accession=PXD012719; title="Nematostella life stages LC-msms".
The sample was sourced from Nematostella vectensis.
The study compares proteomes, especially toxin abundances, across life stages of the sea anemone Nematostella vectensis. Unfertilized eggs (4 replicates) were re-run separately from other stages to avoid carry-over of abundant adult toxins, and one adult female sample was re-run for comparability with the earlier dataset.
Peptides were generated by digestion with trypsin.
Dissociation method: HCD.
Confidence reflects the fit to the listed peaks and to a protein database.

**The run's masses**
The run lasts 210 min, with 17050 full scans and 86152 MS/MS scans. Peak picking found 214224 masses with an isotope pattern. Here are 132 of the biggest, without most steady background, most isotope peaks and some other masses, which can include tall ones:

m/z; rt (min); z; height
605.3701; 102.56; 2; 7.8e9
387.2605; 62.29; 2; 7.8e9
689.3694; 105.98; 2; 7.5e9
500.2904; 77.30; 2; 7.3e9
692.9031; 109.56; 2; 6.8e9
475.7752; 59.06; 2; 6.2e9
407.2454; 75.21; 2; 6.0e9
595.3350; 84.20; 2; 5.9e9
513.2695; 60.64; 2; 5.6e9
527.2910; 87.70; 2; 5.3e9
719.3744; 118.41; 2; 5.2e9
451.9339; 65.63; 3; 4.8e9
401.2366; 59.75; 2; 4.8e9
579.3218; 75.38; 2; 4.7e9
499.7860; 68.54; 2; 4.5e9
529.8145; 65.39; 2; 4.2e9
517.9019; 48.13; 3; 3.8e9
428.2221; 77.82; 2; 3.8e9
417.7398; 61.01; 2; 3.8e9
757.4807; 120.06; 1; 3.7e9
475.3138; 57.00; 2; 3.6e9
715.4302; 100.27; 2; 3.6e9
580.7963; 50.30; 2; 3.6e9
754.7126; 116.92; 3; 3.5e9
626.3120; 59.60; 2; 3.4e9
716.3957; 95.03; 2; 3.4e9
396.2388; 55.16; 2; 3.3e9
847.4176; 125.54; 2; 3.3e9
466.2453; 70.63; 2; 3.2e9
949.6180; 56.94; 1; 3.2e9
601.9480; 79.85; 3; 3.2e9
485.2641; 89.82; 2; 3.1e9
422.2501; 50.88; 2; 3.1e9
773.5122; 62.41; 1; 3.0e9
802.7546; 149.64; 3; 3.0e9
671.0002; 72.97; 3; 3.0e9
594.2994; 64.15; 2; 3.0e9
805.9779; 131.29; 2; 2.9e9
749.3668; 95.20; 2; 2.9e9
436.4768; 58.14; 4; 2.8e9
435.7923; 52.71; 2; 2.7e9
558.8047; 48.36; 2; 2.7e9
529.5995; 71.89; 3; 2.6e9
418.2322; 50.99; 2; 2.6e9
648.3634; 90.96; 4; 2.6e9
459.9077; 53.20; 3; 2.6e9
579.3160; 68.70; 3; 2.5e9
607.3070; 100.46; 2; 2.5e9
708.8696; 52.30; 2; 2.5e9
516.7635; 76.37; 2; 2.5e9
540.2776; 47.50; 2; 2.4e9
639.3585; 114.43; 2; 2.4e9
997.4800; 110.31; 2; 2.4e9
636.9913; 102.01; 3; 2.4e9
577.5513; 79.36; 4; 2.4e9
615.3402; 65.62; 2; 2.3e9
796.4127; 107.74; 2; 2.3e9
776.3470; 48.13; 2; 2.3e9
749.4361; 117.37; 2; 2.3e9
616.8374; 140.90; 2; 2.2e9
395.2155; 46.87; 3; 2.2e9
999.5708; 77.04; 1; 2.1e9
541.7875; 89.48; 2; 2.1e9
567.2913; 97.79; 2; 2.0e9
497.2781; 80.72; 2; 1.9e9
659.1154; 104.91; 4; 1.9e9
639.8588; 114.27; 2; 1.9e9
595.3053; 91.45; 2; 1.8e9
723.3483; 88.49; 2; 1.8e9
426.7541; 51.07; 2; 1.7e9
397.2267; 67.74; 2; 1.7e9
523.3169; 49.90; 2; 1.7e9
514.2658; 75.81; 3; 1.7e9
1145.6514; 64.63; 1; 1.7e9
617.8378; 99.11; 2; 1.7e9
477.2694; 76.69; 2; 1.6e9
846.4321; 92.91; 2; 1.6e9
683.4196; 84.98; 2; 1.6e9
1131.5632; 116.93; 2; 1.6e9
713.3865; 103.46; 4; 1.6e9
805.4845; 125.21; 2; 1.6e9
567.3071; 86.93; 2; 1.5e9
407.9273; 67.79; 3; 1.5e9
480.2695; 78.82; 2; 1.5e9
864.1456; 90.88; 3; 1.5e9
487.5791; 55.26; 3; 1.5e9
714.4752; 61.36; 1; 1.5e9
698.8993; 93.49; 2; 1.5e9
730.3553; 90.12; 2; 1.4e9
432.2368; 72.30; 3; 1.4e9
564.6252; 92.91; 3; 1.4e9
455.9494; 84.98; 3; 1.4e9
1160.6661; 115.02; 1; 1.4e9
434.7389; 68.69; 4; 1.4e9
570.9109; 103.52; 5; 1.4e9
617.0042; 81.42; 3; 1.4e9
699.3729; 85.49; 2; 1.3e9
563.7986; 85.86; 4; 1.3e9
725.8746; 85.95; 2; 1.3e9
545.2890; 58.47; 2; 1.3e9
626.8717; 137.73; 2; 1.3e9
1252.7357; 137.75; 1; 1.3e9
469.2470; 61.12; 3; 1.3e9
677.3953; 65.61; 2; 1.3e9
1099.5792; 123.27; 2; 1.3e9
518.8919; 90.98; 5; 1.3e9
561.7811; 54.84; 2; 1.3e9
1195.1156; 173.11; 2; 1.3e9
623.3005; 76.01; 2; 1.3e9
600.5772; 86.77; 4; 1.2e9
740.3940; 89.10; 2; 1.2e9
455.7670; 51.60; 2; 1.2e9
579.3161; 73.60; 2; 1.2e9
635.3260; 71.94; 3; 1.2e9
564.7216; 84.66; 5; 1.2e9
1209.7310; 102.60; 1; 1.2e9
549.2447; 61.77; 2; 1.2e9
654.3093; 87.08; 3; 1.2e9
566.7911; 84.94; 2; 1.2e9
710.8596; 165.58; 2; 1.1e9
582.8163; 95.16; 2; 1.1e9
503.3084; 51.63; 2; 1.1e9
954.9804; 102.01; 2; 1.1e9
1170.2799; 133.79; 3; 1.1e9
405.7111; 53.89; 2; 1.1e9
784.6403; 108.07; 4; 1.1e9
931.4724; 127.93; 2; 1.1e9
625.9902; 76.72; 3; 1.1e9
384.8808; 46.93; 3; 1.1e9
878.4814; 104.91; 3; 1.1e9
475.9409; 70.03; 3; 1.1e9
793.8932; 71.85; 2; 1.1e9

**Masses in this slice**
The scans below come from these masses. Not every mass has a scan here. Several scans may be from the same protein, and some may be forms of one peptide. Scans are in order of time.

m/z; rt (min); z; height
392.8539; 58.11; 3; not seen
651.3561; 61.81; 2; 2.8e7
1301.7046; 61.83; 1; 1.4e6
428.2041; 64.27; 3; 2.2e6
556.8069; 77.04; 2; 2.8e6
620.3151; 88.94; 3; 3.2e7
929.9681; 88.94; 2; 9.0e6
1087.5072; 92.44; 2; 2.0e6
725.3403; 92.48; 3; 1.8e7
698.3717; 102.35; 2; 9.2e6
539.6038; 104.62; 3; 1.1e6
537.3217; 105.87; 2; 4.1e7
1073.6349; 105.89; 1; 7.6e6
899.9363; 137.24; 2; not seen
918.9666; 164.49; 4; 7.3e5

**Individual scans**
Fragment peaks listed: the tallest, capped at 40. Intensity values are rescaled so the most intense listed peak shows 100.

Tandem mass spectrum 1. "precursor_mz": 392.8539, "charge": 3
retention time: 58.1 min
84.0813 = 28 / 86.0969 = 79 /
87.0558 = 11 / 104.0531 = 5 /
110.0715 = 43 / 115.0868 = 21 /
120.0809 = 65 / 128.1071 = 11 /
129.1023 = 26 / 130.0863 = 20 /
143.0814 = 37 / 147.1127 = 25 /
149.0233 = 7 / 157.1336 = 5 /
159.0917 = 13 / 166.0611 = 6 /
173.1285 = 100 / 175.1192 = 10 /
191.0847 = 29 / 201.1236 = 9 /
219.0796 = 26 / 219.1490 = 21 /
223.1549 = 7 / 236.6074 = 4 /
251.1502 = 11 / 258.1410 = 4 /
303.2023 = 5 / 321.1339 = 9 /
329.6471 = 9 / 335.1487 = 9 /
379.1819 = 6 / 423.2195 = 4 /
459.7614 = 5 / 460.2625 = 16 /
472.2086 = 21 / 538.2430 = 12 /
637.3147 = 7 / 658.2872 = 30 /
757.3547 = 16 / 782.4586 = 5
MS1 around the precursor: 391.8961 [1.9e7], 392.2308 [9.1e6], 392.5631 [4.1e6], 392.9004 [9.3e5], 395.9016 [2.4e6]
Match: SISMVWHC(cam)R as its M+1 isotope (0.99)
From: COX assembly mitochondrial protein (NEMVEDRAFT_v1g67120, A7RQG2)
Fragment assignments:
| m/z | ion |
|---|---|
| 173.1285 | a2 |
| 86.0969 | imm. L/I |
| 110.0715 | imm. H |
| 658.2872 | y4 |
| 191.0847 | int SM-CO |
| 219.0796 | int SM |
| 472.2086 | y3 |
| 757.3547 | y5 |
| 159.0917 | imm. W |
| 175.1192 | y1 |
| 201.1236 | b2 |
| 335.1487 | y2 |
| 329.6471 | y4++ |
| 321.1339 | y4-NH3++ |
| 379.1819 | y5++ |
| 104.0531 | imm. M |
| 236.6074 | y3++ |

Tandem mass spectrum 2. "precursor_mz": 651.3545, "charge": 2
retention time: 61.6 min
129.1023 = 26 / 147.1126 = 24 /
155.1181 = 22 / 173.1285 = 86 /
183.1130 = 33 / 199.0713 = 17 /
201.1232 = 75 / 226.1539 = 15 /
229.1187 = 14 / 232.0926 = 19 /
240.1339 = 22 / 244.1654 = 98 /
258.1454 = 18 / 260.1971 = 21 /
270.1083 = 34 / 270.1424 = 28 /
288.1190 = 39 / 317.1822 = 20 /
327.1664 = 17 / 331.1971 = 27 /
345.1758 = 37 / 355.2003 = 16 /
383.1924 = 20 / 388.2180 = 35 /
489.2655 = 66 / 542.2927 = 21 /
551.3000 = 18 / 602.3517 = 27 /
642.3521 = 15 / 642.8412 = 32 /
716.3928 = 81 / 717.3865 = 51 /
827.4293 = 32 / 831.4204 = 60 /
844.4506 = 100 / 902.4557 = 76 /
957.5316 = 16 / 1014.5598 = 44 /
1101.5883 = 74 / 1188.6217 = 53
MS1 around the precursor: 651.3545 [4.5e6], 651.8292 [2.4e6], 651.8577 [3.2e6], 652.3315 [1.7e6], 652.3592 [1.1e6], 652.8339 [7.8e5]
Match: ISSGLQNLTGSPK (0.99)
From: Acidic leucine-rich nuclear phosphoprotein 32 family member A (NEMVEDRAFT_v1g104042, A7S469)
Fragment assignments:
| m/z | ion |
|---|---|
| 844.4506 | y8 |
| 244.1654 | y2 |
| 173.1285 | a2 |
| 716.3928 | y7 |
| 201.1232 | b2 |
| 1101.5883 | y11 |
| 489.2655 | y5 |
| 1188.6217 | y12 |
| 1014.5598 | y10 |
| 345.1758 | b4 |
| 388.2180 | y4 |
| 183.1130 | b2-H2O |
| 827.4293 | y8-NH3 |
| 642.8412 | precursor-NH3++ |
| 270.1424 | b3-H2O |
| 602.3517 | y6 |
| 331.1971 | y3 |
| 129.1023 | y1-H2O |
| 147.1126 | y1 |
| 240.1339 | int SGL-H2O |
| 542.2927 | y11-H2O++ |
| 317.1822 | a4 |
| 232.0926 | int SSG |
| 258.1454 | int SGL |
| 551.3000 | y11++ |
| 327.1664 | b4-H2O |
| 957.5316 | y9 |
| 642.3521 | precursor-H2O++ |
| 226.1539 | y2-H2O |

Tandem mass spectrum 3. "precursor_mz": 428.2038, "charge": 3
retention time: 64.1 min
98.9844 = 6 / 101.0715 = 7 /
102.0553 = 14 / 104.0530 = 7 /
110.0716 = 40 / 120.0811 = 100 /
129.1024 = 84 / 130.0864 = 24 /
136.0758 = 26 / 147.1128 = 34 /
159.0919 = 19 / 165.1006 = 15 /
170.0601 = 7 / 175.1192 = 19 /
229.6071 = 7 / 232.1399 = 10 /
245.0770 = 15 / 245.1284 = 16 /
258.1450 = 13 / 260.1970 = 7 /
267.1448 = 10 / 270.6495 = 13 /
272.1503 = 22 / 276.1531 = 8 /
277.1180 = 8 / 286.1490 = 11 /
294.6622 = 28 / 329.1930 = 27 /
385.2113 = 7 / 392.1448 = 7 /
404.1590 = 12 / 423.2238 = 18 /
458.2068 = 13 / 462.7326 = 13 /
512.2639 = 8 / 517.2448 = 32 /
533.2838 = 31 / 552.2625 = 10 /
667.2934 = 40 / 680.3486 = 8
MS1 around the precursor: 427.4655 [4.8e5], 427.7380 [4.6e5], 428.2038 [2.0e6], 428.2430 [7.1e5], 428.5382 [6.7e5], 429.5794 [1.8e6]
Match: C(cam)KDLVDEFEK (0.99)
From: COX assembly mitochondrial protein (NEMVEDRAFT_v1g67120, A7RQG2)
Fragment assignments:
| m/z | ion |
|---|---|
| 120.0811 | imm. F |
| 129.1024 | y1-H2O |
| 667.2934 | y5 |
| 147.1128 | y1 |
| 517.2448 | b4 |
| 130.0864 | y1-NH3 |
| 423.2238 | y3 |
| 102.0553 | imm. E |
| 258.1450 | y2-H2O |
| 404.1590 | b3 |
| 552.2625 | y4 |
| 276.1531 | y2 |
| 392.1448 | int DEF |

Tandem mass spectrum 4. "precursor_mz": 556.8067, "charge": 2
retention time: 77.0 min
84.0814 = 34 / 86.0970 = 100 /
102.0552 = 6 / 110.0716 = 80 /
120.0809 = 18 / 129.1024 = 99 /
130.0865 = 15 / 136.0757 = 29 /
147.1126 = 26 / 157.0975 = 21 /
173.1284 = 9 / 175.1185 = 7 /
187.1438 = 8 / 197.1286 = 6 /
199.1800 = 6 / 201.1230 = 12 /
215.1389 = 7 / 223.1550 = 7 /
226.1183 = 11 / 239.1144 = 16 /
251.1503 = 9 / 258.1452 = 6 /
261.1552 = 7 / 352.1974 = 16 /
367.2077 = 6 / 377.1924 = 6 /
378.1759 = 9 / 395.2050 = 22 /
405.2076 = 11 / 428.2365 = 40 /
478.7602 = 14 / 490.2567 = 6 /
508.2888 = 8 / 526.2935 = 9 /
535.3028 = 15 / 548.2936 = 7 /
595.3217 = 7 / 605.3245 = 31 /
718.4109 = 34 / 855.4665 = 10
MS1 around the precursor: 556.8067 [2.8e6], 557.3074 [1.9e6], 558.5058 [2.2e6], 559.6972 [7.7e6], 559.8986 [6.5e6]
Match: (carb)-LTHLSLSGNK (0.90)
From: Acidic leucine-rich nuclear phosphoprotein 32 family member A (NEMVEDRAFT_v1g104042, A7S469)
Fragment assignments:
| m/z | ion |
|---|---|
| 86.0970 | imm. L/I |
| 129.1024 | a1 |
| 110.0716 | imm. H |
| 428.2365 | y8++ |
| 718.4109 | y7 |
| 84.0814 | imm. K-NH3 |
| 605.3245 | y6 |
| 147.1126 | y1 |
| 395.2050 | b3 |
| 157.0975 | b1 |
| 352.1974 | int THL |
| 239.1144 | int TH |
| 130.0865 | y1-NH3 |
| 478.7602 | y9++ |
| 201.1230 | int LS |
| 405.2076 | y4 |
| 855.4665 | y8 |
| 173.1284 | int LS-CO |
| 251.1503 | int HL |
| 508.2888 | b4 |
| 223.1550 | int HL-CO |
| 261.1552 | y2 |
| 548.2936 | precursor-NH3++ |
| 595.3217 | b5 |
| 367.2077 | a3 |
| 377.1924 | b3-H2O |
| 258.1452 | b2 |

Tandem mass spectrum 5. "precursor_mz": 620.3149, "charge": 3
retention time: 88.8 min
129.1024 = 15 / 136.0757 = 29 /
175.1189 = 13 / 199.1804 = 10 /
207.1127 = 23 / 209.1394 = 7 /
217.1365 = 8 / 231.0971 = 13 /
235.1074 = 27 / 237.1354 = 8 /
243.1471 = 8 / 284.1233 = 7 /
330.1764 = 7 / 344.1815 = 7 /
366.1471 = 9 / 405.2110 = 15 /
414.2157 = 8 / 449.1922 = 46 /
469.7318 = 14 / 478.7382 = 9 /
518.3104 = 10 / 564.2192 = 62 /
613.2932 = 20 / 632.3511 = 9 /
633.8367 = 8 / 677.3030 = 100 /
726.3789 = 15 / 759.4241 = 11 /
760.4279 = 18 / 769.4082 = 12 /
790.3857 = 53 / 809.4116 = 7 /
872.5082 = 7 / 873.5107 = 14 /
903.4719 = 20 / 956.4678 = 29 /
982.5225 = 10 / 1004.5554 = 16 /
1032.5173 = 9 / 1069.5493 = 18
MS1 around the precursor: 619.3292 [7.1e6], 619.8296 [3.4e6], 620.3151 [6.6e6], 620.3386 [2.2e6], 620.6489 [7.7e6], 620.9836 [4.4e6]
Match: NKSPGEITELILDNC(cam)R (0.99)
From: Acidic leucine-rich nuclear phosphoprotein 32 family member A (NEMVEDRAFT_v1g104042, A7S469)
Fragment assignments:
| m/z | ion |
|---|---|
| 677.3030 | y5 |
| 564.2192 | y4 |
| 790.3857 | y6 |
| 449.1922 | y3 |
| 956.4678 | b9 |
| 613.2932 | b6 |
| 903.4719 | y7 |
| 1069.5493 | b10 |
| 726.3789 | b7 |
| 405.2110 | b8-H2O++ |
| 469.7318 | b9-H2O++ |
| 175.1189 | y1 |
| 231.0971 | int TE |
| 478.7382 | b9++ |
| 1032.5173 | y8 |
| 243.1471 | b2 |
| 414.2157 | b8++ |
| 344.1815 | int EIT |
| 330.1764 | b3 |
| 284.1233 | int PGE |
| 809.4116 | b8-H2O |

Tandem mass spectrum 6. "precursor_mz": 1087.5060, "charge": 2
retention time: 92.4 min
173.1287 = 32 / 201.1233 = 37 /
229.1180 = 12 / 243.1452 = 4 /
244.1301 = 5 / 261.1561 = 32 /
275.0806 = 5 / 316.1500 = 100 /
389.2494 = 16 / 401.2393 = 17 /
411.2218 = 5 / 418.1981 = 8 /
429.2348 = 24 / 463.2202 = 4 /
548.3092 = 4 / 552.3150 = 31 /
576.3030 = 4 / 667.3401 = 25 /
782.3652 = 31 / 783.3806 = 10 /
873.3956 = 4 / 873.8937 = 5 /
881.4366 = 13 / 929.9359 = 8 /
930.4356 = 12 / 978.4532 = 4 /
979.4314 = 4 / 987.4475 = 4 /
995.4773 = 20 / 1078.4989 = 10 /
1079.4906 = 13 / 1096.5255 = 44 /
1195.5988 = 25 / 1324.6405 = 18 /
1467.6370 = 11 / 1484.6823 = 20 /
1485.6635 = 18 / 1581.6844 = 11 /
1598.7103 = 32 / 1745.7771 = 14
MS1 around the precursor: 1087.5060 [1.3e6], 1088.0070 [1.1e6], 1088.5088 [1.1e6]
Match: SLDLFNC(cam)EVTNVDDYKNK (0.99)
From: Acidic leucine-rich nuclear phosphoprotein 32 family member A (NEMVEDRAFT_v1g104042, A7S469)
Fragment assignments:
| m/z | ion |
|---|---|
| 316.1500 | b3 |
| 1096.5255 | y9 |
| 201.1233 | b2 |
| 173.1287 | a2 |
| 261.1561 | y2 |
| 1598.7103 | y13 |
| 552.3150 | y4 |
| 782.3652 | y6 |
| 1195.5988 | y10 |
| 667.3401 | y5 |
| 429.2348 | b4 |
| 1484.6823 | y12 |
| 995.4773 | y8 |
| 1324.6405 | y11 |
| 401.2393 | a4 |
| 389.2494 | y3 |
| 1745.7771 | y14 |
| 881.4366 | y7 |
| 1079.4906 | y9-NH3 |
| 930.4356 | y15++ iso1 |
| 229.1180 | int LD |
| 1581.6844 | y13-NH3 |
| 1467.6370 | y12-NH3 |
| 1078.4989 | b9 |
| 929.9359 | y15++ |
| 873.8937 | y14++ iso1 |
| 275.0806 | int NC(cam) |
| 411.2218 | b4-H2O |
| 244.1301 | y2-NH3 |
| 978.4532 | y8-NH3 |
| 548.3092 | a5 |
| 873.3956 | y14++ |
| 576.3030 | b5 |
| 987.4475 | y16++ |
| 243.1452 | y2-H2O |

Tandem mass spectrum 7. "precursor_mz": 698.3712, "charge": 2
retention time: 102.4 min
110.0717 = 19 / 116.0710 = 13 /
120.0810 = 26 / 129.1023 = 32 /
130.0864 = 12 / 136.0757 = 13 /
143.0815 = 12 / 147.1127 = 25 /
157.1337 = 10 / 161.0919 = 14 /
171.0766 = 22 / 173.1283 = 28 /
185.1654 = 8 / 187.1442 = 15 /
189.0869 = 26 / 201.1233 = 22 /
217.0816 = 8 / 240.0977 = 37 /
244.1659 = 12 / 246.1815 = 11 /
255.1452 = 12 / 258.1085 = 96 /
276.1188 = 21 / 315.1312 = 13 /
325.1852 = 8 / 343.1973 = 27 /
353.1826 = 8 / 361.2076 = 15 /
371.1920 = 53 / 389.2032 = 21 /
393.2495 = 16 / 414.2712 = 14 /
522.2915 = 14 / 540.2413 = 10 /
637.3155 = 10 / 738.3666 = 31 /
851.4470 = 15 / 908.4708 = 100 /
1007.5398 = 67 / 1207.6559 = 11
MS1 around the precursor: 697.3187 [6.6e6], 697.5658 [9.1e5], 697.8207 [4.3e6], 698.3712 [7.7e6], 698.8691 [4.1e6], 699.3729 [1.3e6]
Match: STSIVGLTDEFVK (0.99)
From: Acidic leucine-rich nuclear phosphoprotein 32 family member A (NEMVEDRAFT_v1g104042, A7S469)
Fragment assignments:
| m/z | ion |
|---|---|
| 908.4708 | y8 |
| 258.1085 | b3-H2O |
| 1007.5398 | y9 |
| 371.1920 | b4-H2O |
| 129.1023 | y1-H2O |
| 738.3666 | y6 |
| 173.1283 | int SI-CO |
| 120.0810 | imm. F |
| 189.0869 | b2 |
| 147.1127 | y1 |
| 201.1233 | int SI |
| 171.0766 | b2-H2O |
| 276.1188 | b3 |
| 389.2032 | b4 |
| 393.2495 | y3 |
| 851.4470 | y7 |
| 361.2076 | a4 |
| 161.0919 | a2 |
| 522.2915 | y4 |
| 130.0864 | y1-NH3 |
| 246.1815 | y2 |
| 1207.6559 | y11 |
| 637.3155 | y5 |
| 217.0816 | int TD |

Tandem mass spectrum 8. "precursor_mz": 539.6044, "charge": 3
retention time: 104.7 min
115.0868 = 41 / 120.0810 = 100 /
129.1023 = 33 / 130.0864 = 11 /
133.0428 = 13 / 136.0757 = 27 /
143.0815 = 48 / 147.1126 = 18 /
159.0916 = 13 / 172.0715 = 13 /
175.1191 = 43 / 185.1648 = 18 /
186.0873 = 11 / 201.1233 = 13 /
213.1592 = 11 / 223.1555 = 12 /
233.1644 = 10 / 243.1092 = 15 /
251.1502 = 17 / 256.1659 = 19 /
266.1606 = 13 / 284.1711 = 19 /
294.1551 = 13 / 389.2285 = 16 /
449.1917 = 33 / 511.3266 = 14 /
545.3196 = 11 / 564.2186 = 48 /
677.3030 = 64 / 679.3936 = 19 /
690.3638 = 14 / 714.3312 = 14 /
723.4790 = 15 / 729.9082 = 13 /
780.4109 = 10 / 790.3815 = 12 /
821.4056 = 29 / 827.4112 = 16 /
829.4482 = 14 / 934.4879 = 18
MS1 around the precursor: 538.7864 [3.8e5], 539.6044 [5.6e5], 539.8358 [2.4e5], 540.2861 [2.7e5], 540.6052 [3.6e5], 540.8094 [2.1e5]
Against scan 5, the neutral mass is about 242.13 Da lighter. Shared peaks include scan 5's y1, y3, y4, y5 and y6. Moved by the same mass: that scan's b9 to 714.3312 (b7 here), b10 to 827.4112 (b8 here).
Match: SPGEITELILDNC(cam)R (0.90)
From: Acidic leucine-rich nuclear phosphoprotein 32 family member A (NEMVEDRAFT_v1g104042, A7S469)
Fragment assignments:
| m/z | ion |
|---|---|
| 677.3030 | y5 |
| 564.2186 | y4 |
| 175.1191 | y1 |
| 449.1917 | y3 |
| 827.4112 | b8 |
| 714.3312 | b7 |
| 133.0428 | imm. C(cam) |
| 790.3815 | y6 |

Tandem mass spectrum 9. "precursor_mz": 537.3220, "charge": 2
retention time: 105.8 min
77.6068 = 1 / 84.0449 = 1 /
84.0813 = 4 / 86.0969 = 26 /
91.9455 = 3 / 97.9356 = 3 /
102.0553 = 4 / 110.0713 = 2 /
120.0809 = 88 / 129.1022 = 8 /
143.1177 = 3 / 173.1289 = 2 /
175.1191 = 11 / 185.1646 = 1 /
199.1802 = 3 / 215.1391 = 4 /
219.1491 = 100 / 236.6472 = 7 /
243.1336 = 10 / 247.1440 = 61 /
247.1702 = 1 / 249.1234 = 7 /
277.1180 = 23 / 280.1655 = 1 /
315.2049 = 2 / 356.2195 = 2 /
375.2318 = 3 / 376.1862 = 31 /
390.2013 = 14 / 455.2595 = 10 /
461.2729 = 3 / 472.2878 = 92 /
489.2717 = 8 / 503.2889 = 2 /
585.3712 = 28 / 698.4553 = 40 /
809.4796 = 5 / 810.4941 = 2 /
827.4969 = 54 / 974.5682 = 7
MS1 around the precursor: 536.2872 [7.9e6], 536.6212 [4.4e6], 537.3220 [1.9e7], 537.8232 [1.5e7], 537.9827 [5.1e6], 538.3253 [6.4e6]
Match: VFELIPSLR (0.99)
From: Acidic leucine-rich nuclear phosphoprotein 32 family member A (NEMVEDRAFT_v1g104042, A7S469)
Fragment assignments:
| m/z | ion |
|---|---|
| 219.1491 | a2 |
| 472.2878 | y4 |
| 120.0809 | imm. F |
| 247.1440 | b2 |
| 827.4969 | y7 |
| 698.4553 | y6 |
| 376.1862 | b3 |
| 585.3712 | y5 |
| 86.0969 | imm. L/I |
| 277.1180 | int FE |
| 390.2013 | int FEL |
| 175.1191 | y1 |
| 455.2595 | y4-NH3 |
| 243.1336 | int EL |
| 489.2717 | b4 |
| 236.6472 | y4++ |
| 974.5682 | y8 |
| 249.1234 | int FE-CO |
| 809.4796 | y7-H2O |
| 102.0553 | imm. E |
| 215.1391 | int EL-CO |
| 375.2318 | y3 |
| 461.2729 | a4 |
| 356.2195 | int ELI |
| 503.2889 | int FELI |
| 84.0449 | imm. E-H2O |

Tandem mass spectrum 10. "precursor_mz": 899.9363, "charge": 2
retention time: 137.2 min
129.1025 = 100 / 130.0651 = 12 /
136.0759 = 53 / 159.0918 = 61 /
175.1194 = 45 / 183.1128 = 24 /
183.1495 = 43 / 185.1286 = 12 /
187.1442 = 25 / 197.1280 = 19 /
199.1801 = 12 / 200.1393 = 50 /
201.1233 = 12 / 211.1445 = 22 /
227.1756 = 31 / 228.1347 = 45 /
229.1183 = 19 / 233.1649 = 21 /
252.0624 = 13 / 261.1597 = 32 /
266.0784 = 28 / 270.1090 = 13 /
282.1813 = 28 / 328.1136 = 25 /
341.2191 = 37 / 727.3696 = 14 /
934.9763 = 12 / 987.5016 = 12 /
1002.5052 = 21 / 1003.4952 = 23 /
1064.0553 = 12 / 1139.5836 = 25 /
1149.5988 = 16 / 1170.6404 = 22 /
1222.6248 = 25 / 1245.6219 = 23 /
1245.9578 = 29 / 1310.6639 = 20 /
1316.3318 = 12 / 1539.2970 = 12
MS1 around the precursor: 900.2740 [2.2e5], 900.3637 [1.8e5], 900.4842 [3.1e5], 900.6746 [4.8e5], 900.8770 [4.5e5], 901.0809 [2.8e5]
Match: EQPDDIVQFAAQYFK (0.60) / another sequence or form (0.40)
From: Sperm surface protein Sp17 (NEMVEDRAFT_v1g90602, A7RR24), if the peptide is right
Fragment assignments:
| m/z | ion |
|---|---|
| 129.1025 | y1-H2O |
| 136.0759 | imm. Y |
| 1002.5052 | y8 |
| 727.3696 | y6 |

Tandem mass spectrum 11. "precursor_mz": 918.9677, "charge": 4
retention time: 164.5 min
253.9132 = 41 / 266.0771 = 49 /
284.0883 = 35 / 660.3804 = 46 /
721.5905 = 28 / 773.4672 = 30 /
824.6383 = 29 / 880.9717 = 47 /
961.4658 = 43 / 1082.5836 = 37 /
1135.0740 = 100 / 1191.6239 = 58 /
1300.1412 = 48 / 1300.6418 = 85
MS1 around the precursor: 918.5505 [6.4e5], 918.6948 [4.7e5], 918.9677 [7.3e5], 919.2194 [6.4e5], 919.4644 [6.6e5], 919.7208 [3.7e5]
Match: LAKEAFDDAISELDSLQEESYKDSTLIMQLLR as its M+1 isotope (0.60) / another sequence or form (0.40)
From: 14-3-3 domain-containing protein (NEMVEDRAFT_v1g104509, A7S4S2), if the peptide is right
Fragment assignments:
| m/z | ion |
|---|---|
| 1135.0740 | y19++ |
| 1191.6239 | y20++ |
| 660.3804 | b6 |
| 961.4658 | b9 |
| 773.4672 | y6 |

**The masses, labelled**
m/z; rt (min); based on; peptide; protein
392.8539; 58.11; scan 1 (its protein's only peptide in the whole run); SISMVWHC(cam)R as its M+1 isotope; COX assembly mitochondrial protein (A7RQG2) (rests on one peptide)
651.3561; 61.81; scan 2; ISSGLQNLTGSPK; Acidic leucine-rich nuclear phosphoprotein 32 family member A (A7S469)
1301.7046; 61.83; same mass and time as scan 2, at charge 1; ISSGLQNLTGSPK; Acidic leucine-rich nuclear phosphoprotein 32 family member A (A7S469)
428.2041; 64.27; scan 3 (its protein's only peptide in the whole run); C(cam)KDLVDEFEK; COX assembly mitochondrial protein (A7RQG2) (rests on one peptide)
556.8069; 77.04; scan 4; (carb)-LTHLSLSGNK; Acidic leucine-rich nuclear phosphoprotein 32 family member A (A7S469)
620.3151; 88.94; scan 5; NKSPGEITELILDNC(cam)R; Acidic leucine-rich nuclear phosphoprotein 32 family member A (A7S469)
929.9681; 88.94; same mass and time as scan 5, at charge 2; NKSPGEITELILDNC(cam)R; Acidic leucine-rich nuclear phosphoprotein 32 family member A (A7S469)
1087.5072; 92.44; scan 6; SLDLFNC(cam)EVTNVDDYKNK; Acidic leucine-rich nuclear phosphoprotein 32 family member A (A7S469)
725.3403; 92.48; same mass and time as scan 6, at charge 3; SLDLFNC(cam)EVTNVDDYKNK; Acidic leucine-rich nuclear phosphoprotein 32 family member A (A7S469)
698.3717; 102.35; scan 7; STSIVGLTDEFVK; Acidic leucine-rich nuclear phosphoprotein 32 family member A (A7S469)
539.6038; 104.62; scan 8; SPGEITELILDNC(cam)R; Acidic leucine-rich nuclear phosphoprotein 32 family member A (A7S469)
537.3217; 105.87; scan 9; VFELIPSLR; Acidic leucine-rich nuclear phosphoprotein 32 family member A (A7S469)
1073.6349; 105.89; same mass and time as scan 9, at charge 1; VFELIPSLR; Acidic leucine-rich nuclear phosphoprotein 32 family member A (A7S469)
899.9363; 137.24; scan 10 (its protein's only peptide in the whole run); EQPDDIVQFAAQYFK (uncertain); Sperm surface protein Sp17 (A7RR24), if the peptide is right (rests on one peptide)
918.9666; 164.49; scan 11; LAKEAFDDAISELDSLQEESYKDSTLIMQLLR as its M+1 isotope (uncertain); 14-3-3 domain-containing protein (A7S4S2), if the peptide is right

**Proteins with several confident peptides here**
- Scans 1 and 3: 2 peptides of COX assembly mitochondrial protein (NEMVEDRAFT_v1g67120, A7RQG2). These scans cover residues 22-31 and 37-45 of its 81 residues.
- Scans 2, 4, 5, 6, 7, 8 and 9: 7 peptides of Acidic leucine-rich nuclear phosphoprotein 32 family member A (NEMVEDRAFT_v1g104042, A7S469). These scans cover residues 11-39, 72-94 and 112-138 of its 145 residues.